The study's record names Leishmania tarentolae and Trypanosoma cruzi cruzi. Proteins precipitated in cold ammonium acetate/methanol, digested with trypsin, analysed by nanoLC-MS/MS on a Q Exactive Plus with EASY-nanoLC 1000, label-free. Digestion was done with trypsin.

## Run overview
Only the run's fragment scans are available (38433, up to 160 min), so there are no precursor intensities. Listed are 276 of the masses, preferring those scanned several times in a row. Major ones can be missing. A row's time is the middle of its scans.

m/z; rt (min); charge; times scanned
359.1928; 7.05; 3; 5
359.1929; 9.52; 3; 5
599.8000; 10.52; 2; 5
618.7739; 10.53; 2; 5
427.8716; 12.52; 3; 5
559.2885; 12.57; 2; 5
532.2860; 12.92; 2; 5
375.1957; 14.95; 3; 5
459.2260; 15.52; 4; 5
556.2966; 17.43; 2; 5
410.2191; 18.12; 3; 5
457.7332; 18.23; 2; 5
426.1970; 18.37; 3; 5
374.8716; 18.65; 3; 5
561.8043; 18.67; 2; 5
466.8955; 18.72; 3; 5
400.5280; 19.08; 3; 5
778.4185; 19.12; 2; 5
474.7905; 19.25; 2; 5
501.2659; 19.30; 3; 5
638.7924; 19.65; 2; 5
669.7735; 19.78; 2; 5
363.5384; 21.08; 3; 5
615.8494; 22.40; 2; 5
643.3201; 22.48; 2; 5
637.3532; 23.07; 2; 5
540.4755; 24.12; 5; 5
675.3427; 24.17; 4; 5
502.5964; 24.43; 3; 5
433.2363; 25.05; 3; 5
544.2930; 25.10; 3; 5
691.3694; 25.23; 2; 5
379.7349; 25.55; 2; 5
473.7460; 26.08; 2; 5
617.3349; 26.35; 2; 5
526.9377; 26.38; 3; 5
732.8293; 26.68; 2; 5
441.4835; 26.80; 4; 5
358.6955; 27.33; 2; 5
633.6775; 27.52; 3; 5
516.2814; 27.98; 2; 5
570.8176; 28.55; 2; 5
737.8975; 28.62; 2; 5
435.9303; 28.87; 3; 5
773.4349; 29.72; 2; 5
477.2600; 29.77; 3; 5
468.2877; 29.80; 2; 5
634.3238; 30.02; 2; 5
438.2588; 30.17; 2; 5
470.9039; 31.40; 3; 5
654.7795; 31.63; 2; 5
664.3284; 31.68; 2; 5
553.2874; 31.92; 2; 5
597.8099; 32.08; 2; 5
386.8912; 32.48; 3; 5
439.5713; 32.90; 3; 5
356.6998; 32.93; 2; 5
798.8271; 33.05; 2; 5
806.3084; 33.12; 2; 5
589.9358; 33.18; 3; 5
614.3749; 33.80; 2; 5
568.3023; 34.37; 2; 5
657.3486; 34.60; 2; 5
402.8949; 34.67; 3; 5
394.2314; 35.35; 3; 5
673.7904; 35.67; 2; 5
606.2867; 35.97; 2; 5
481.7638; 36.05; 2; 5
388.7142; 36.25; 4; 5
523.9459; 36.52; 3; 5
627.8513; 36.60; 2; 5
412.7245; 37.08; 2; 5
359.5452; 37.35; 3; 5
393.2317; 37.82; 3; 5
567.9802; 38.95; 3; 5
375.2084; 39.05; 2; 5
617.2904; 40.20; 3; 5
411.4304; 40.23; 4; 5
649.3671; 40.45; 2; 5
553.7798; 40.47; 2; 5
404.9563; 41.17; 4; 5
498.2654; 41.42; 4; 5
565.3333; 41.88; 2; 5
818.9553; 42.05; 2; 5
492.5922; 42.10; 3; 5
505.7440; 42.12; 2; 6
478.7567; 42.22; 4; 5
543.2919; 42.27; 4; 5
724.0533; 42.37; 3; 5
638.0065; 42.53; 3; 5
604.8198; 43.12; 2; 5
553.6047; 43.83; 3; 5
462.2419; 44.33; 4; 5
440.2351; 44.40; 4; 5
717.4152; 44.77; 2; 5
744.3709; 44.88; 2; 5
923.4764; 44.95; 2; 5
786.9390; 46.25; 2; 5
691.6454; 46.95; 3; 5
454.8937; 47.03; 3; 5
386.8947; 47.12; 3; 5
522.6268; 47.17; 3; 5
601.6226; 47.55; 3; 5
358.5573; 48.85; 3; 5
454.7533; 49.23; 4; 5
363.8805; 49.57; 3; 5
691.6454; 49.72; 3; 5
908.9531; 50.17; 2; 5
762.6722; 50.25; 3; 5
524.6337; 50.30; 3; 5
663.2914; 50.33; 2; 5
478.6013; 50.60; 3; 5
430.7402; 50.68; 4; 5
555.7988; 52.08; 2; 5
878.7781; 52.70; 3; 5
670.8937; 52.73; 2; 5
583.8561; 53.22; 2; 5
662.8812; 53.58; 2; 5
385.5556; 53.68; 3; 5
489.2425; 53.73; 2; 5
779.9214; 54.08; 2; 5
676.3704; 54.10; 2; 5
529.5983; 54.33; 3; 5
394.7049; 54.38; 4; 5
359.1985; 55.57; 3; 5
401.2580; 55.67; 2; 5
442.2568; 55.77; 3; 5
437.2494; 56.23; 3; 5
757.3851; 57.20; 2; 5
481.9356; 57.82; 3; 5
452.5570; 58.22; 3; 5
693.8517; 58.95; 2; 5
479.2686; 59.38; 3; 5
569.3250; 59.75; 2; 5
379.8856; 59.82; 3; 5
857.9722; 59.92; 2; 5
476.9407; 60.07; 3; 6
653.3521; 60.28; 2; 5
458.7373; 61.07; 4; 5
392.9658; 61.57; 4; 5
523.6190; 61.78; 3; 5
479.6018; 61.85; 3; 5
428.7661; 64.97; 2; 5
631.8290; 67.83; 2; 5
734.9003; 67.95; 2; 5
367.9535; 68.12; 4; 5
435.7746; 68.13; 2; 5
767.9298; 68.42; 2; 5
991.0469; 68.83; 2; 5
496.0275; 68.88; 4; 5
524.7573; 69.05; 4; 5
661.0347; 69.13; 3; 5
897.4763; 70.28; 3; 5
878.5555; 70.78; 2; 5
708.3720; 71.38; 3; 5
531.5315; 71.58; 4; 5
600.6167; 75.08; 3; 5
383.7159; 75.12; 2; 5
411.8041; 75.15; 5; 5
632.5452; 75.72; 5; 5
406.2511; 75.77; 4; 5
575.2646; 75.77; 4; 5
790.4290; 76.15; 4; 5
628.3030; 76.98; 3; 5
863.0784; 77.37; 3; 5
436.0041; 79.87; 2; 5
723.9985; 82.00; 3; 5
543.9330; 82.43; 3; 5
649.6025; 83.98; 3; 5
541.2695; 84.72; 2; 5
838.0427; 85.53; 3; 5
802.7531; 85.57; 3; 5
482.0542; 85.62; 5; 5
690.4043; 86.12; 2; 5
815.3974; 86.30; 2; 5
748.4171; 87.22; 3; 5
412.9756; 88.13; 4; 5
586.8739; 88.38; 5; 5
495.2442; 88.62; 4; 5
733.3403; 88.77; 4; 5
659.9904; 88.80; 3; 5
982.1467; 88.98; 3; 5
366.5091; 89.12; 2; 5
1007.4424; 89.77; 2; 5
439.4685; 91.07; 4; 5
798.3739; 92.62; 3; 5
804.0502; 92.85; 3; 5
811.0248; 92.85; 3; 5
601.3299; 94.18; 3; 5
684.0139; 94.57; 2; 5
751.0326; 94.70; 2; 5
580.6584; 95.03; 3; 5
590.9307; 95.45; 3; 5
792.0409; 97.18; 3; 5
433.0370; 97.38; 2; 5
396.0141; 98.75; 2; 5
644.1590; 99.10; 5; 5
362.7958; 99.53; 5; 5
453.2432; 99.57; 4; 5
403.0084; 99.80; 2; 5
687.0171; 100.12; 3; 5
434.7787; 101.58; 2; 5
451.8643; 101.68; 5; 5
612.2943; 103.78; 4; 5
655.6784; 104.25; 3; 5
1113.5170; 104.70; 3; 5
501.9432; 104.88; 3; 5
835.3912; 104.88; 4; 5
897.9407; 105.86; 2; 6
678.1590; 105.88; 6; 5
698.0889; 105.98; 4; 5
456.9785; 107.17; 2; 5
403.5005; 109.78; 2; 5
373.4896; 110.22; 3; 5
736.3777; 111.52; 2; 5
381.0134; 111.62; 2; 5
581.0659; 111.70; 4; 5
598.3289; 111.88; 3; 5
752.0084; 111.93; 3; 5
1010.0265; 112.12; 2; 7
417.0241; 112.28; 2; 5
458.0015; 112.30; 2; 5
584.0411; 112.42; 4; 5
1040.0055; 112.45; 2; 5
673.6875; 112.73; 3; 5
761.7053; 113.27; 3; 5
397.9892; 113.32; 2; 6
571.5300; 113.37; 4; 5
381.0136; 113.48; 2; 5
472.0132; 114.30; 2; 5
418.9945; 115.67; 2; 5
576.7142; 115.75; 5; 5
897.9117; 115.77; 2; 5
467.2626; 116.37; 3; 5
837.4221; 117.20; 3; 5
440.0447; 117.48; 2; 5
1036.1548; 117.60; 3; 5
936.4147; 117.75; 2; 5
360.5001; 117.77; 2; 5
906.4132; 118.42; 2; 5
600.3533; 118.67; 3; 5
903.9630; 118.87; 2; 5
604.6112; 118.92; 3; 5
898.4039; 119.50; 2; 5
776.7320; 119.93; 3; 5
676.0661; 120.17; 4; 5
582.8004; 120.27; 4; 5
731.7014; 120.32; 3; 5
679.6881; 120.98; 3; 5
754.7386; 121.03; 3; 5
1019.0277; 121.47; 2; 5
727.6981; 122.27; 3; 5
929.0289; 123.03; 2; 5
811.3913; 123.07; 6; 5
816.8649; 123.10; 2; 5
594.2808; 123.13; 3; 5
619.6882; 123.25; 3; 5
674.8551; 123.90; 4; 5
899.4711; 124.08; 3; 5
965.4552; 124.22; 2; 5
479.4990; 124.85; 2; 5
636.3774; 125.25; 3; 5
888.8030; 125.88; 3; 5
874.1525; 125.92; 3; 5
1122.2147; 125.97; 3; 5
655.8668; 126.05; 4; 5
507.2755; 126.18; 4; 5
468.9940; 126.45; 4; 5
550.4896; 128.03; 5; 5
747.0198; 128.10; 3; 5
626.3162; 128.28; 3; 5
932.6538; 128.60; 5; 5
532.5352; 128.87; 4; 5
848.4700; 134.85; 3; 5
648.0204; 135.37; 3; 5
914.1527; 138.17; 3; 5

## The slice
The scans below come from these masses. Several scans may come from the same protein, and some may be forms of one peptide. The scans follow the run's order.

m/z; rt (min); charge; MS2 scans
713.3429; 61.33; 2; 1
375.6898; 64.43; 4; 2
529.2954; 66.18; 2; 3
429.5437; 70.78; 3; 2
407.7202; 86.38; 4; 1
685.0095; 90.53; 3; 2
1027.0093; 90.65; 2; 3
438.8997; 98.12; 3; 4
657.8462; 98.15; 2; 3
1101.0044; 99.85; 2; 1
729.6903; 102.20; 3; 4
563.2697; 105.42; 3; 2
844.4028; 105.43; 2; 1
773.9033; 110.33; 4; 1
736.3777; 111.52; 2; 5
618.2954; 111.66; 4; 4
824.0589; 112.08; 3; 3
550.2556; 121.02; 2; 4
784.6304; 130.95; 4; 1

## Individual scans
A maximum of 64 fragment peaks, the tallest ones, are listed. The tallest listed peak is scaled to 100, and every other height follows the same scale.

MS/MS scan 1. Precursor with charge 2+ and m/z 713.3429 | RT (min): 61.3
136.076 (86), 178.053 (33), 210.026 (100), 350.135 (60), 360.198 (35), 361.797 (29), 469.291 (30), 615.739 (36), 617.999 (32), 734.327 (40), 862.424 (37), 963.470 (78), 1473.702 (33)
Peaks accounted for: 360.198 is y3 +ANR; 734.327 is y6 +MNE; 862.424 is y7 +K; 963.470 is y8 +T; 350.135 is b3 +DAY; 136.076 is imm Y
Peptide matches:
* DAYLTKMNEANR | 0.90
Source protein: LysM domain-containing protein (Tc00.1047053507941.10, Q4DEM5, Trypanosoma cruzi)

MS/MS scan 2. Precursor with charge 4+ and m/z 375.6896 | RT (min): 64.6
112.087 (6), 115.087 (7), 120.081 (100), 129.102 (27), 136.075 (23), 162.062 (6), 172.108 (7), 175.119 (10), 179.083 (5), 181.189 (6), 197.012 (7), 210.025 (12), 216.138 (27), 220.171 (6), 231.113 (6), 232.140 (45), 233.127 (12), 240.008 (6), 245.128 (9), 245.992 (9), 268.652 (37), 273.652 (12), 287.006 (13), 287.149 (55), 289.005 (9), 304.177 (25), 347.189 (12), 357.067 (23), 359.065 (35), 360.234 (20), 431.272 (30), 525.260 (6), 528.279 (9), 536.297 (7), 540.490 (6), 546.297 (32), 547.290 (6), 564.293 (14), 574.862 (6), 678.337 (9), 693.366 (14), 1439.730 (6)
Peaks accounted for: 175.119 is y1 +R; 232.140 is y2 +G; 360.234 is y3 +K; 431.272 is y4 +A; 216.138 is y4++; 546.297 is y5 +D; 273.652 is y5++; 693.366 is y6 +F; 347.189 is y6++; 304.177 is b2 +FR; 564.293 is b4 +PY; 678.337 is b5 +N; 172.108 is y3-NH3++; 287.149 is b2-NH3; 536.297 is a4; 112.087 is imm R-NH3; 120.081 is imm F; 136.075 is imm Y
Peptide matches:
* FRPYNEFDAKGR | 0.99
Source protein: LysM domain-containing protein (Tc00.1047053507941.10, Q4DEM5, Trypanosoma cruzi)

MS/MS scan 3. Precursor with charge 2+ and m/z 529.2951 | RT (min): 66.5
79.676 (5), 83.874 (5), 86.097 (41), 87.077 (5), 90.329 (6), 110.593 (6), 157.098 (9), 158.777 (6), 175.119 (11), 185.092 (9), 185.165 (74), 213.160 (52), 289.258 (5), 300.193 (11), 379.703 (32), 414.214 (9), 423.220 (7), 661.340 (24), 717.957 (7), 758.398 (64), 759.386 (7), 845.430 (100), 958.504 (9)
Peaks accounted for: 175.119 is y1 +R; 661.340 is y5; 758.398 is y6 +P; 379.703 is y6++; 845.430 is y7 +S; 423.220 is y7++; 213.160 is b2 +VL; 300.193 is b3 +S; 414.214 is y7-H2O++; 185.165 is a2; 157.098 is int(SP-CO); 185.092 is int(SP); 86.097 is imm L/I
Peptide matches:
* VLSPMQVQR | 0.99
Source protein: LysM domain-containing protein (Tc00.1047053507941.10, Q4DEM5, Trypanosoma cruzi)

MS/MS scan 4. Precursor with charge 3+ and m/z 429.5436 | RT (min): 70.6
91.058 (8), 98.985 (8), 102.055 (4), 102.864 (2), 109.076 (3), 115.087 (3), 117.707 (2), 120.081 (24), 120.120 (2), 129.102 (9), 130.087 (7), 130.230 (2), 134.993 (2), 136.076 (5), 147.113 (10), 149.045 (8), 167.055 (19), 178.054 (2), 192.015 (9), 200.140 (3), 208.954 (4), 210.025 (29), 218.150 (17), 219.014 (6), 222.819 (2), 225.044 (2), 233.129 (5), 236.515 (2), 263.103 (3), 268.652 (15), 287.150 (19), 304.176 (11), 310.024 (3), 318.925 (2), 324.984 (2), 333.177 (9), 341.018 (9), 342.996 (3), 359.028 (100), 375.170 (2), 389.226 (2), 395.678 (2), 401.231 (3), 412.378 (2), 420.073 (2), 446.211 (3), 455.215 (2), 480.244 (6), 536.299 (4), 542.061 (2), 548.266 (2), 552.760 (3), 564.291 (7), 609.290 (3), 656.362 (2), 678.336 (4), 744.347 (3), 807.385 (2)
Relative to scan 2, the neutral mass is about 213.12 Da lighter. Shared peaks include that scan's b2, b4 and b5. Moved by the same mass: that scan's y3 to 147.113 (y1 here), y4 to 218.150 (y2 here), y5 to 333.177 (y3 here), y6 to 480.244 (y4 here).
Peaks accounted for: 147.113 is y1 +K; 218.150 is y2 +A; 333.177 is y3 +D; 480.244 is y4 +F; 609.290 is y5 +E; 304.176 is b2 +FR; 401.231 is b3 +P; 564.291 is b4 +Y; 678.336 is b5 +N; 807.385 is b6 +E; 129.102 is y1-H2O; 130.087 is y1-NH3; 200.140 is y2-H2O; 287.150 is b2-NH3; 395.678 is b6-NH3++; 536.299 is a4; 102.055 is imm E; 120.081 is imm F; 136.076 is imm Y
Peptide matches:
* FRPYNEFDAK | 0.99
Source protein: LysM domain-containing protein (Tc00.1047053507941.10, Q4DEM5, Trypanosoma cruzi)

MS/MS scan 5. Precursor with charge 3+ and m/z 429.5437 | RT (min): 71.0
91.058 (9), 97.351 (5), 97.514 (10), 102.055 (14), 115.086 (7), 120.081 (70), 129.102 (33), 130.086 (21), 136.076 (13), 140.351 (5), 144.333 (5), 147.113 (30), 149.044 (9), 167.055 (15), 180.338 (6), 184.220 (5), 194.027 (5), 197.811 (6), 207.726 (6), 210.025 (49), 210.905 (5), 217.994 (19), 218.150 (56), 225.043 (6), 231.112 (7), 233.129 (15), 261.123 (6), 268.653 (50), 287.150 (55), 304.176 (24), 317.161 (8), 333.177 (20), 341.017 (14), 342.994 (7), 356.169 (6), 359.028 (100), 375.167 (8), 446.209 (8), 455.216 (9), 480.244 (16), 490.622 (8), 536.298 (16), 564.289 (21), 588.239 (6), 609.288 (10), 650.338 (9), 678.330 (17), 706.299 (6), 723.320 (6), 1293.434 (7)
The same precursor as scan 4 and at about the same time. The peaks in common include scan 4's b2, b4, b5, y1, y2, y3, y4 and y5.
Peaks accounted for: 147.113 is y1 +K; 218.150 is y2 +A; 333.177 is y3 +D; 480.244 is y4 +F; 609.288 is y5 +E; 723.320 is y6 +N; 304.176 is b2 +FR; 564.289 is b4 +PY; 678.330 is b5 +N; 129.102 is y1-H2O; 130.086 is y1-NH3; 706.299 is y6-NH3; 287.150 is b2-NH3; 536.298 is a4; 650.338 is a5; 233.129 is int(PY-CO); 261.123 is int(PY); 375.167 is int(PYN); 102.055 is imm E; 120.081 is imm F; 136.076 is imm Y
Peptide matches:
* FRPYNEFDAK | 0.99
Source protein: LysM domain-containing protein (Tc00.1047053507941.10, Q4DEM5, Trypanosoma cruzi)

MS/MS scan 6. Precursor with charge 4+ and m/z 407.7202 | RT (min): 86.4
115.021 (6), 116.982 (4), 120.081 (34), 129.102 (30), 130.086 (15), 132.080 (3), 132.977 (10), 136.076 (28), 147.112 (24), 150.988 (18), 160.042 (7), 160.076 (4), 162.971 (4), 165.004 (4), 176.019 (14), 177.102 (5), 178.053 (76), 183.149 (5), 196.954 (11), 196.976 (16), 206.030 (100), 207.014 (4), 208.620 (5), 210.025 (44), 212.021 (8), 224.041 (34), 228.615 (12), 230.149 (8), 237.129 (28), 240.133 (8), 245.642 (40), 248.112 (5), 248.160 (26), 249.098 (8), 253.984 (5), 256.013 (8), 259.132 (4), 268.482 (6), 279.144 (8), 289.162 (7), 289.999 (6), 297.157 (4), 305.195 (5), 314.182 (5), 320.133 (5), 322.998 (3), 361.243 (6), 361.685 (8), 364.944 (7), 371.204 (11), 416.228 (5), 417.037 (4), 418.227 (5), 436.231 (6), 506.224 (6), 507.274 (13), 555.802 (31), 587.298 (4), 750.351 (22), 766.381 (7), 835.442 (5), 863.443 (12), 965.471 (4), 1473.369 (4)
Peaks accounted for: 147.112 is y1 +K; 248.160 is y2 +T; 361.243 is y3 +L; 507.274 is y8++; 555.802 is y9++ +P; 314.182 is b3 +GQK; 371.204 is b4 +G; 129.102 is y1-H2O; 130.086 is y1-NH3; 230.149 is y2-H2O; 297.157 is b3-NH3; 177.102 is b4-H2O++; 750.351 is int(PFRDAY); 120.081 is imm F; 136.076 is imm Y
Peptide matches:
* GQKGFPFRDAYLTK | 0.99
Source protein: LysM domain-containing protein (Tc00.1047053507941.10, Q4DEM5, Trypanosoma cruzi)

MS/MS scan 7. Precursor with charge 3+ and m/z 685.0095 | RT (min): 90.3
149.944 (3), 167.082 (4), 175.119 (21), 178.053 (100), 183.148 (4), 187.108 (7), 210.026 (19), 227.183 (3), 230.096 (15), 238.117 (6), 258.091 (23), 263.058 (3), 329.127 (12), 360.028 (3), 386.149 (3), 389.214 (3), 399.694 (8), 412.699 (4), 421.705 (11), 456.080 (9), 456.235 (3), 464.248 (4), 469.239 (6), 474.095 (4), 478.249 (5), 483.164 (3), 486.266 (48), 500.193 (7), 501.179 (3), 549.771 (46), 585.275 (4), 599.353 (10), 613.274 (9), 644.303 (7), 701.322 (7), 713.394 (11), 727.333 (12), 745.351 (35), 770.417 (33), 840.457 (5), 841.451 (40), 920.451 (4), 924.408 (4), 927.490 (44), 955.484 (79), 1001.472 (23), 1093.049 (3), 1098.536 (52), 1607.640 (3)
Peaks accounted for: 175.119 is y1 +R; 389.214 is y3 +VD; 486.266 is y4 +P; 599.353 is y5 +I; 713.394 is y6 +N; 770.417 is y7 +G; 841.451 is y8 +A; 1001.472 is y9 +C(+57.02); 1098.536 is y10 +P; 549.771 is y10++; 644.303 is b6; 745.351 is b7 +T; 421.705 is b8++ +P; 955.484 is b9 +L; 478.249 is b9++; 469.239 is y4-NH3; 727.333 is b7-H2O; 412.699 is b8-H2O++; 187.108 is a2; 927.490 is a9; 230.096 is int(PC(+57.02)-CO); 258.091 is int(PC(+57.02)); 329.127 is int(PC(+57.02)A); 386.149 is int(PC(+57.02)AG); 500.193 is int(PC(+57.02)AGN); 613.274 is int(PC(+57.02)AGNI)
Peptide matches:
* DVGRSETPLPC(+57.02)AGNIPVDR | 0.99
Source protein: LysM domain-containing protein (Tc00.1047053507941.10, Q4DEM5, Trypanosoma cruzi)

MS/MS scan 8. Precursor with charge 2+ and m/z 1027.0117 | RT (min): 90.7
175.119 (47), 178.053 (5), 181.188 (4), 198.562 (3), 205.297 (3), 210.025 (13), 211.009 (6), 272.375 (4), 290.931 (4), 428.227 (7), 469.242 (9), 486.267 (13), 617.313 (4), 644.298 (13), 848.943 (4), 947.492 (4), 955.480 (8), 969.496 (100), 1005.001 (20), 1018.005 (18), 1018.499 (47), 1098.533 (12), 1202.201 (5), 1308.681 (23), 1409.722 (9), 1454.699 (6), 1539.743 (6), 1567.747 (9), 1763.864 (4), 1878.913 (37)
Same neutral mass as scan 7, in a different charge state and at about the same time. The peaks in common include that scan's b6, b9, y1, y4 and y10.
Peaks accounted for: 175.119 is y1 +R; 486.267 is y4 +PVD; 1098.533 is y10; 1308.681 is y12 +PL; 1409.722 is y13 +T; 969.496 is y18++; 428.227 is b4; 644.298 is b6 +SE; 955.480 is b9 +TPL; 1567.747 is b15; 1763.864 is b17 +PV; 1878.913 is b18 +D; 469.242 is y4-NH3; 1018.005 is precursor-H2O++; 1018.499 is precursor-NH3++
Peptide matches:
* DVGRSETPLPC(+57.02)AGNIPVDR | 0.90
Source protein: LysM domain-containing protein (Tc00.1047053507941.10, Q4DEM5, Trypanosoma cruzi)

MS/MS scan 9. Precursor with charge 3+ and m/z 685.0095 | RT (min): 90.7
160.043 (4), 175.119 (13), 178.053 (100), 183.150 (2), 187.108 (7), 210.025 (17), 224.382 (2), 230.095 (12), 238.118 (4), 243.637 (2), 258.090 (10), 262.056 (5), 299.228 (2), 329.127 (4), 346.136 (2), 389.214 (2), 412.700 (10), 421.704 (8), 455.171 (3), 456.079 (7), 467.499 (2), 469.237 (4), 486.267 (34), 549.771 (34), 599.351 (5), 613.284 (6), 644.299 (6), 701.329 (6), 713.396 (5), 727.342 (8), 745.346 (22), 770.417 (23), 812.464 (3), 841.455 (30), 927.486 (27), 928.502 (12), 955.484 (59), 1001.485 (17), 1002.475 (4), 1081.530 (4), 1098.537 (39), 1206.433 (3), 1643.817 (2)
Same precursor as scan 7 and at about the same time. Recurring here: scan 7's y4, y5, y6, y7, y8, y9, y10 and y10++.
Peaks accounted for: 175.119 is y1 +R; 389.214 is y3 +VD; 486.267 is y4 +P; 243.637 is y4++; 599.351 is y5 +I; 713.396 is y6 +N; 770.417 is y7 +G; 841.455 is y8 +A; 1001.485 is y9 +C(+57.02); 1098.537 is y10 +P; 549.771 is y10++; 644.299 is b6; 745.346 is b7 +T; 421.704 is b8++ +P; 955.484 is b9 +L; 469.237 is y4-NH3; 727.342 is b7-H2O; 412.700 is b8-H2O++; 187.108 is a2; 927.486 is a9; 230.095 is int(PC(+57.02)-CO); 258.090 is int(PC(+57.02)); 329.127 is int(PC(+57.02)A)
Peptide matches:
* DVGRSETPLPC(+57.02)AGNIPVDR | 0.99
Source protein: LysM domain-containing protein (Tc00.1047053507941.10, Q4DEM5, Trypanosoma cruzi)

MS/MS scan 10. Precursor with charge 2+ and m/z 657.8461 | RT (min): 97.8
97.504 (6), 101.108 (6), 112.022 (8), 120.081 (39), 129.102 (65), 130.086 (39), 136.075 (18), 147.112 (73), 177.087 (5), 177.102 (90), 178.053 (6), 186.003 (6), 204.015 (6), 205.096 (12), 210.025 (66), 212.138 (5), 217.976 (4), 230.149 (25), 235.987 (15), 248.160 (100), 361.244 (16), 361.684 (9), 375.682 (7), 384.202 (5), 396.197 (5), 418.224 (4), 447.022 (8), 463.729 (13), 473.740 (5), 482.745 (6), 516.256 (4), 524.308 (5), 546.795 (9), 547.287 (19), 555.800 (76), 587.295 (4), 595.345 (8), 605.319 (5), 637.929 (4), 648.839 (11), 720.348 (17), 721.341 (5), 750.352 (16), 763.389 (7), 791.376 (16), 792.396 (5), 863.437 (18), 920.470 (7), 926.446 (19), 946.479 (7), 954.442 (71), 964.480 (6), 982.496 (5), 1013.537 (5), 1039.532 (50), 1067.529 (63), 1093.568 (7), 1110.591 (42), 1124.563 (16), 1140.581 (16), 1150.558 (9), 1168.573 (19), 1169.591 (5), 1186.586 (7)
Relative to scan 6, this peptide measures about 313.17 Da lighter. The peaks in common include scan 6's y1, y2, y3 and y9++.
Peaks accounted for: 147.112 is y1 +K; 248.160 is y2 +T; 361.244 is y3 +L; 524.308 is y4 +Y; 595.345 is y5 +A; 1013.537 is y8 +FRD; 1110.591 is y9 +P; 555.800 is y9++; 205.096 is b2 +GF; 605.319 is b5 +PFR; 720.348 is b6 +D; 791.376 is b7 +A; 396.197 is b7++; 954.442 is b8 +Y; 1067.529 is b9 +L; 1168.573 is b10 +T; 129.102 is y1-H2O; 130.086 is y1-NH3; 230.149 is y2-H2O; 1093.568 is y9-NH3; 546.795 is y9-H2O++; 547.287 is y9-NH3++; 1150.558 is b10-H2O; 177.102 is a2; 763.389 is a7; 926.446 is a8; 1039.532 is a9; 1140.581 is a10; 648.839 is precursor-H2O++; 516.256 is int(PFRD); 587.295 is int(PFRDA); 750.352 is int(PFRDAY); 101.108 is imm K; 120.081 is imm F; 136.075 is imm Y
Peptide matches:
* GFPFRDAYLTK | 0.99
Source protein: LysM domain-containing protein (Tc00.1047053507941.10, Q4DEM5, Trypanosoma cruzi)

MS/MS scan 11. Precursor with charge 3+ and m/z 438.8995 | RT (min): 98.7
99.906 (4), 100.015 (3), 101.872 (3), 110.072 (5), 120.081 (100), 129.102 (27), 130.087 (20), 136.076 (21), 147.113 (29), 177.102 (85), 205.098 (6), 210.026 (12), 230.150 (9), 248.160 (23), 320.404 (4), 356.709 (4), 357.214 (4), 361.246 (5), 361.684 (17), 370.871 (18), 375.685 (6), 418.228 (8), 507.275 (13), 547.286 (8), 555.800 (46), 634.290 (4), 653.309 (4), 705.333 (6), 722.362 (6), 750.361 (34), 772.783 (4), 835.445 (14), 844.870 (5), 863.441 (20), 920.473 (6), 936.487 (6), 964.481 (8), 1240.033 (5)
The same neutral mass as scan 10, at another charge. Shared peaks include scan 10's b2, y1, y2, y3 and y9++.
Peaks accounted for: 147.113 is y1 +K; 248.160 is y2 +T; 361.246 is y3 +L; 507.275 is y8++; 555.800 is y9++ +P; 370.871 is y9+++; 205.098 is b2 +GF; 129.102 is y1-H2O; 130.087 is y1-NH3; 230.150 is y2-H2O; 547.286 is y9-NH3++; 177.102 is a2; 750.361 is int(PFRDAY); 120.081 is imm F; 136.076 is imm Y
Peptide matches:
* GFPFRDAYLTK | 0.99
Source protein: LysM domain-containing protein (Tc00.1047053507941.10, Q4DEM5, Trypanosoma cruzi)

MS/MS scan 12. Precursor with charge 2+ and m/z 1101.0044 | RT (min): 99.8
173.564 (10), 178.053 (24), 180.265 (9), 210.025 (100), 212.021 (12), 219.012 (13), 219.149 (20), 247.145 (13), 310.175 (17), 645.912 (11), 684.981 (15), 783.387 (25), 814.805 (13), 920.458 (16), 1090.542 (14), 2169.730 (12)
Peaks accounted for: 310.175 is y2 +YK; 783.387 is y7; 920.458 is y8 +H; 1090.542 is y10 +GI; 247.145 is b2 +FV; 219.149 is a2
Peptide matches:
* FVFENTEEDGIHGSEVTYK | 0.90
Source protein: LysM domain-containing protein (Tc00.1047053507941.10, Q4DEM5, Trypanosoma cruzi)

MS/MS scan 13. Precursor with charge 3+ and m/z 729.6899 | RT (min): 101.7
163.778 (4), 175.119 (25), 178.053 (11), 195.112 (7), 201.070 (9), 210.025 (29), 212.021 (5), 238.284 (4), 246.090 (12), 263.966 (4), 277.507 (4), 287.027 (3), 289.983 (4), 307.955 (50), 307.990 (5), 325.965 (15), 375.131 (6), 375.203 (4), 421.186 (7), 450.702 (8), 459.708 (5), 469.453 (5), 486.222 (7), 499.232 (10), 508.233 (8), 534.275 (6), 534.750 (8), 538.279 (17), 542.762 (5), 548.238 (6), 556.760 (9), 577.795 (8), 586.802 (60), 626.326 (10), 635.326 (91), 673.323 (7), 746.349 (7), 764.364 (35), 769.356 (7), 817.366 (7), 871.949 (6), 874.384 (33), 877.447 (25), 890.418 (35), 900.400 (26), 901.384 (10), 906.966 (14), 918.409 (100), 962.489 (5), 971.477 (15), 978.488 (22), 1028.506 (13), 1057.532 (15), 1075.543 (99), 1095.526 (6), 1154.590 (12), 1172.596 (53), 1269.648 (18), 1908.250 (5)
Peaks accounted for: 175.119 is y1 +R; 421.186 is y3 +MD; 534.275 is y4 +I; 635.326 is y5 +T; 764.364 is y6 +E; 877.447 is y7 +L; 978.488 is y8 +T; 1075.543 is y9 +P; 538.279 is y9++; 1172.596 is y10 +P; 586.802 is y10++; 1269.648 is y11 +P; 906.966 is y16++; 971.477 is y17++ +E; 1028.506 is y18++ +N; 246.090 is b2 +MN; 375.131 is b3 +E; 817.366 is b7; 918.409 is b8 +T; 459.708 is b8++; 508.233 is b9++ +P; 556.760 is b10++ +P; 746.349 is y6-H2O; 1057.532 is y9-H2O; 1154.590 is y10-H2O; 577.795 is y10-H2O++; 626.326 is y11-H2O++; 962.489 is y17-H2O++; 900.400 is b8-H2O; 901.384 is b8-NH3; 450.702 is b8-H2O++; 499.232 is b9-H2O++; 548.238 is b10-NH3++; 890.418 is a8; 195.112 is int(PP)
Peptide matches:
* MNEANRTTPPPTLETIMDR | 0.99
Source protein: LysM domain-containing protein (Tc00.1047053507941.10, Q4DEM5, Trypanosoma cruzi)

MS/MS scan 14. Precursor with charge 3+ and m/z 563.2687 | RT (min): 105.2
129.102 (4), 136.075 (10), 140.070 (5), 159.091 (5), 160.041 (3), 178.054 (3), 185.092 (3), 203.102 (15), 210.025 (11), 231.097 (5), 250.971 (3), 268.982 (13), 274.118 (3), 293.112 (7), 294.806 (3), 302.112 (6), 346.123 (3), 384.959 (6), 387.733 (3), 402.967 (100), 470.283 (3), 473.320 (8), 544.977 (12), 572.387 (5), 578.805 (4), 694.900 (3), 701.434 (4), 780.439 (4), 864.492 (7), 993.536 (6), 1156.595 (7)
Peaks accounted for: 473.320 is y4; 572.387 is y5 +V; 701.434 is y6 +E; 864.492 is y7 +Y; 993.536 is y8 +E; 1156.595 is y9 +Y; 578.805 is y9++; 231.097 is b2 +TE; 346.123 is b3 +D; 203.102 is a2; 136.075 is imm Y; 159.091 is imm W
Peptide matches:
* TEDWYEYEVAKVR | 0.99
Source protein: LysM domain-containing protein (Tc00.1047053507941.10, Q4DEM5, Trypanosoma cruzi)

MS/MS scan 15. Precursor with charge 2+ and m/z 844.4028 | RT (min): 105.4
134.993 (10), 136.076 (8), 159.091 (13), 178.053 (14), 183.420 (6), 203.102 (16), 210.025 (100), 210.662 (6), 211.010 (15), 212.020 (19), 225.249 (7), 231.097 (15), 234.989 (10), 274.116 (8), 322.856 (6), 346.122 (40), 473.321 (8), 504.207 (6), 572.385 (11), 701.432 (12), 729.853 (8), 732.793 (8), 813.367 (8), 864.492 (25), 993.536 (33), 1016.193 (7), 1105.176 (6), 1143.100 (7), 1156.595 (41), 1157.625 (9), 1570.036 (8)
The same neutral mass as scan 14, in a different charge state and at about the same time. Recurring here: that scan's b2, b3, y4, y5, y6, y7, y8 and y9.
Peaks accounted for: 473.321 is y4; 572.385 is y5 +V; 701.432 is y6 +E; 864.492 is y7 +Y; 993.536 is y8 +E; 1156.595 is y9 +Y; 231.097 is b2 +TE; 346.122 is b3 +D; 203.102 is a2; 136.076 is imm Y; 159.091 is imm W
Peptide matches:
* TEDWYEYEVAKVR | 0.99
Source protein: LysM domain-containing protein (Tc00.1047053507941.10, Q4DEM5, Trypanosoma cruzi)

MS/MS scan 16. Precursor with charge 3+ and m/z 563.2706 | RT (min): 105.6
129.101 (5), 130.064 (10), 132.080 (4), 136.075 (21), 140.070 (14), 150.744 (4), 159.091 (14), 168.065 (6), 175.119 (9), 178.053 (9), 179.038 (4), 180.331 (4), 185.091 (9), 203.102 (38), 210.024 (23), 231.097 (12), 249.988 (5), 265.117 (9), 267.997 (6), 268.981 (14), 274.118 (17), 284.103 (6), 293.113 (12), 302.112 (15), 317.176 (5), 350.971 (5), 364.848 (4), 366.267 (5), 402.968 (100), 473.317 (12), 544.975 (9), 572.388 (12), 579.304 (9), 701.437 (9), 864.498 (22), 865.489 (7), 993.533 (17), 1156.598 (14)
Same neutral mass as scan 15, in a different charge state and at about the same time. Shared peaks include scan 15's b2, y4, y5, y6, y7, y8 and y9.
Peaks accounted for: 175.119 is y1 +R; 473.317 is y4 +AKV; 572.388 is y5 +V; 701.437 is y6 +E; 864.498 is y7 +Y; 993.533 is y8 +E; 1156.598 is y9 +Y; 231.097 is b2 +TE; 203.102 is a2; 136.075 is imm Y; 159.091 is imm W
Peptide matches:
* TEDWYEYEVAKVR | 0.99
Source protein: LysM domain-containing protein (Tc00.1047053507941.10, Q4DEM5, Trypanosoma cruzi)

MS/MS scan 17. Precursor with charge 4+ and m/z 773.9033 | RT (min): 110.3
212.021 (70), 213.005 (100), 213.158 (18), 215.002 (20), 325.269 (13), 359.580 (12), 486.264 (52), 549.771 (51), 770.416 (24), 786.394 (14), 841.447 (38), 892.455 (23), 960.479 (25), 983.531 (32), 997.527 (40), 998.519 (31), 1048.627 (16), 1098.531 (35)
Peaks accounted for: 486.264 is y4; 770.416 is y7 +GNI; 841.447 is y8 +A; 1098.531 is y10 +PC(+57.02); 549.771 is y10++; 960.479 is y26+++; 213.158 is b2 +VL; 892.455 is b16++; 997.527 is b18++ +PL
Peptide matches:
* VLSPMQVQRDVGRSETPLPC(+57.02)AGNIPVDR selected as M+1 | 0.60
* other | 0.40
Source protein: LysM domain-containing protein (Tc00.1047053507941.10, Q4DEM5, Trypanosoma cruzi), if the peptide is right

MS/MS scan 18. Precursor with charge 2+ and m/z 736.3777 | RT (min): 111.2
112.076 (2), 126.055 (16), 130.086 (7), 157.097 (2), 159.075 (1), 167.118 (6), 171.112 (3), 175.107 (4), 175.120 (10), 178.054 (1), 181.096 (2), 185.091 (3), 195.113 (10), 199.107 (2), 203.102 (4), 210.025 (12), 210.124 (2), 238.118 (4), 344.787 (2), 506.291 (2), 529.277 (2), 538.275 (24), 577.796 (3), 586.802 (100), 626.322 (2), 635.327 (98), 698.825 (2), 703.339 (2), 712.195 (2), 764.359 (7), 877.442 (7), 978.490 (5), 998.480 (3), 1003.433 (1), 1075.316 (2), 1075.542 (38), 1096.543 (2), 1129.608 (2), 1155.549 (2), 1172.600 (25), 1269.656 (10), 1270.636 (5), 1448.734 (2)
Against scan 13, the neutral mass is about 715.31 Da lighter. The peaks in common include that scan's y6, y7, y8, y9, y9++, y10, y10++ and y11. Shifted by that mass: that scan's b8 to 203.102 (b2 here).
Peaks accounted for: 175.120 is y1 +R; 764.359 is y6; 877.442 is y7 +L; 978.490 is y8 +T; 1075.542 is y9 +P; 538.275 is y9++; 1172.600 is y10 +P; 586.802 is y10++; 1269.656 is y11 +P; 203.102 is b2 +TT; 577.796 is y10-H2O++; 626.322 is y11-H2O++; 185.091 is b2-H2O; 175.107 is a2; 167.118 is int(PP-CO); 171.112 is int(TP-CO); 181.096 is int(TP-H2O); 195.113 is int(PP); 199.107 is int(TP)
Peptide matches:
* TTPPPTLETIMDR | 0.99
Source protein: LysM domain-containing protein (Tc00.1047053507941.10, Q4DEM5, Trypanosoma cruzi)

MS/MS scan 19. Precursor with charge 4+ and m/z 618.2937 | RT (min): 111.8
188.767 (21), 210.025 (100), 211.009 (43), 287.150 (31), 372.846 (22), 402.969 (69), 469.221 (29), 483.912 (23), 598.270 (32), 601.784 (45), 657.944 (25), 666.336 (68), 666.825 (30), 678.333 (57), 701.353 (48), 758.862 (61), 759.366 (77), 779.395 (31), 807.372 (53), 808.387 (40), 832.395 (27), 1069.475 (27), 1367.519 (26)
Compared with scan 2, this peptide measures about 970.42 Da heavier. The peaks in common include that scan's b5. Moved by the same mass, divided by the ion's charge: scan 2's y4++ to 701.353 (y11++ here), y5++ to 758.862 (y12++ here), y6++ to 832.395 (y13++ here).
Peaks accounted for: 469.221 is y3 +YMR; 598.270 is y4 +E; 601.784 is y9++; 701.353 is y11++ +AK; 758.862 is y12++ +D; 832.395 is y13++ +F; 678.333 is b5; 807.372 is b6 +E; 1069.475 is b8 +FD; 287.150 is b2-NH3; 759.366 is y12++ isotope
Peptide matches:
* FRPYNEFDAKGREYVEYMR | 0.90
Source protein: LysM domain-containing protein (Tc00.1047053507941.10, Q4DEM5, Trypanosoma cruzi)

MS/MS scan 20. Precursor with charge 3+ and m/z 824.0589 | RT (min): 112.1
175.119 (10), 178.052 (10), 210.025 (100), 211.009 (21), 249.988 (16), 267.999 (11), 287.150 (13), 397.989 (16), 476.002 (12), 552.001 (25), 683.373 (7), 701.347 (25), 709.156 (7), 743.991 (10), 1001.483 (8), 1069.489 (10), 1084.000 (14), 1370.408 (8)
Peaks accounted for: 175.119 is y1 +R; 701.347 is y11++; 1084.000 is y17++; 1069.489 is b8; 1001.483 is b16++; 287.150 is b2-NH3
Peptide matches:
* FRPYNEFDAKGREYVEYMR | 0.60
* other | 0.40
Source protein: LysM domain-containing protein (Tc00.1047053507941.10, Q4DEM5, Trypanosoma cruzi), if the peptide is right

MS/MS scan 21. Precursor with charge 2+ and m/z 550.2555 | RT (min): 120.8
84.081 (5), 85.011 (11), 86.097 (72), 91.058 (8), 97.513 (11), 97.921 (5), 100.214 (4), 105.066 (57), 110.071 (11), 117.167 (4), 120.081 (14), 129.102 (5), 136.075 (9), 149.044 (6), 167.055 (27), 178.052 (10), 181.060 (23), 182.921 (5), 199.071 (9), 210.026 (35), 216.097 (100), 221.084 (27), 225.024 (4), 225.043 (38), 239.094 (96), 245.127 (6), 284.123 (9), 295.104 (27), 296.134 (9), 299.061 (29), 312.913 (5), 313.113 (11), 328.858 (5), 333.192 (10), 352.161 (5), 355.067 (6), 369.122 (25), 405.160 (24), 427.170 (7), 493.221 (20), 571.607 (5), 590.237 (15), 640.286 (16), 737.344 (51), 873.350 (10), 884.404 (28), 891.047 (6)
Peaks accounted for: 333.192 is y2 +WK; 493.221 is y3 +C(+57.02); 640.286 is y4 +F; 737.344 is y5 +P; 884.404 is y6 +F; 216.097 is b2 +SQ; 129.102 is y1-H2O; 199.071 is b2-NH3; 405.160 is int(PFC(+57.02)); 84.081 is imm K-NH3; 120.081 is imm F
Peptide matches:
* SQFPFC(+57.02)WK | 0.99
Source protein: LysM domain-containing protein (Tc00.1047053507941.10, Q4DEM5, Trypanosoma cruzi)

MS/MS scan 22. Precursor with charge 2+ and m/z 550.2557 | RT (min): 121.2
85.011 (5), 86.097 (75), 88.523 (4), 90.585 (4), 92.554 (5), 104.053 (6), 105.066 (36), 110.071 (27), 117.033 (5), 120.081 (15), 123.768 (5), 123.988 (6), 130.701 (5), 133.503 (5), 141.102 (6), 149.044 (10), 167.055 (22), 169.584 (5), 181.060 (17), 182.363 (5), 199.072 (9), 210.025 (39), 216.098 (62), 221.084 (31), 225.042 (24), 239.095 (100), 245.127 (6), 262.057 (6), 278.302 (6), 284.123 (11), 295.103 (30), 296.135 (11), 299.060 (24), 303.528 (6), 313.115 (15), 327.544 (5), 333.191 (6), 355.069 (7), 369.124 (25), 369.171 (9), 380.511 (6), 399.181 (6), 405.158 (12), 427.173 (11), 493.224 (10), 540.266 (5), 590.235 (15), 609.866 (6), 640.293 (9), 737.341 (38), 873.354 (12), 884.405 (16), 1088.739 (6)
The same precursor as scan 21 and at about the same time. Shared peaks include scan 21's b2, y2, y3, y4, y5 and y6.
Peaks accounted for: 333.191 is y2 +WK; 493.224 is y3 +C(+57.02); 640.293 is y4 +F; 737.341 is y5 +P; 369.171 is y5++; 884.405 is y6 +F; 216.098 is b2 +SQ; 199.072 is b2-NH3; 405.158 is int(PFC(+57.02)); 120.081 is imm F
Peptide matches:
* SQFPFC(+57.02)WK | 0.99
Source protein: LysM domain-containing protein (Tc00.1047053507941.10, Q4DEM5, Trypanosoma cruzi)

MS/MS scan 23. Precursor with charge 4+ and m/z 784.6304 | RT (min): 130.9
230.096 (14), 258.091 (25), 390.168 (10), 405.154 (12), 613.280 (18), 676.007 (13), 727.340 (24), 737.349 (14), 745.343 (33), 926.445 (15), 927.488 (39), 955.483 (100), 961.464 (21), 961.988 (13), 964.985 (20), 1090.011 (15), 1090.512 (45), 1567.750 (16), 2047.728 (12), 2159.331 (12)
Peaks accounted for: 737.349 is y5; 961.464 is y16++; 1090.011 is y18++ +PC(+57.02); 745.343 is b7; 955.483 is b9 +PL; 1567.750 is b15; 727.340 is b7-H2O; 927.488 is a9; 230.096 is int(PC(+57.02)-CO); 258.091 is int(PC(+57.02)); 1090.512 is y18++ isotope
Peptide matches:
* DVGRSETPLPC(+57.02)AGNIPVDRSQFPFC(+57.02)WK selected as M+2 | 0.55
* other | 0.45
Source protein: LysM domain-containing protein (Tc00.1047053507941.10, Q4DEM5, Trypanosoma cruzi), if the peptide is right

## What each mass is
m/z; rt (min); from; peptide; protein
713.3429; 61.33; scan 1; DAYLTKMNEANR; LysM domain-containing protein (Q4DEM5)
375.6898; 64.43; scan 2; FRPYNEFDAKGR; LysM domain-containing protein (Q4DEM5)
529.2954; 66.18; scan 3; VLSPMQVQR; LysM domain-containing protein (Q4DEM5)
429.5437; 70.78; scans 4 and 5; FRPYNEFDAK; LysM domain-containing protein (Q4DEM5)
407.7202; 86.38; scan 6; GQKGFPFRDAYLTK; LysM domain-containing protein (Q4DEM5)
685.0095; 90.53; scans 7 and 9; DVGRSETPLPC(+57.02)AGNIPVDR; LysM domain-containing protein (Q4DEM5)
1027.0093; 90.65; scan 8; DVGRSETPLPC(+57.02)AGNIPVDR; LysM domain-containing protein (Q4DEM5)
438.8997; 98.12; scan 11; GFPFRDAYLTK; LysM domain-containing protein (Q4DEM5)
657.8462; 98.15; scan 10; GFPFRDAYLTK; LysM domain-containing protein (Q4DEM5)
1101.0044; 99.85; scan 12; FVFENTEEDGIHGSEVTYK; LysM domain-containing protein (Q4DEM5)
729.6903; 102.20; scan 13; MNEANRTTPPPTLETIMDR; LysM domain-containing protein (Q4DEM5)
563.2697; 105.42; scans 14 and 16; TEDWYEYEVAKVR; LysM domain-containing protein (Q4DEM5)
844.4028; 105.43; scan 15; TEDWYEYEVAKVR; LysM domain-containing protein (Q4DEM5)
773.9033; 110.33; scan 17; VLSPMQVQRDVGRSETPLPC(+57.02)AGNIPVDR selected as M+1 (uncertain); LysM domain-containing protein (Q4DEM5), if the peptide is right
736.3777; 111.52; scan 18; TTPPPTLETIMDR; LysM domain-containing protein (Q4DEM5)
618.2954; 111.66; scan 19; FRPYNEFDAKGREYVEYMR; LysM domain-containing protein (Q4DEM5)
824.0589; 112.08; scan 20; FRPYNEFDAKGREYVEYMR (uncertain); LysM domain-containing protein (Q4DEM5), if the peptide is right
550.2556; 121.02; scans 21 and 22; SQFPFC(+57.02)WK; LysM domain-containing protein (Q4DEM5)
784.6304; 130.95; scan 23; DVGRSETPLPC(+57.02)AGNIPVDRSQFPFC(+57.02)WK selected as M+2 (uncertain); LysM domain-containing protein (Q4DEM5), if the peptide is right

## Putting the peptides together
- Scans 1, 2, 3, 4, 5, 6, 7, 8, 9, 10, 11, 12, 13, 14, 15, 16, 18, 19, 21 and 22: 13 peptides of LysM domain-containing protein (Tc00.1047053507941.10, Q4DEM5, Trypanosoma cruzi). These scans cover residues 100-118, 132-164, 175-223 and 227-245 of its 818 residues. Scans 17, 20 and 23 may belong here too.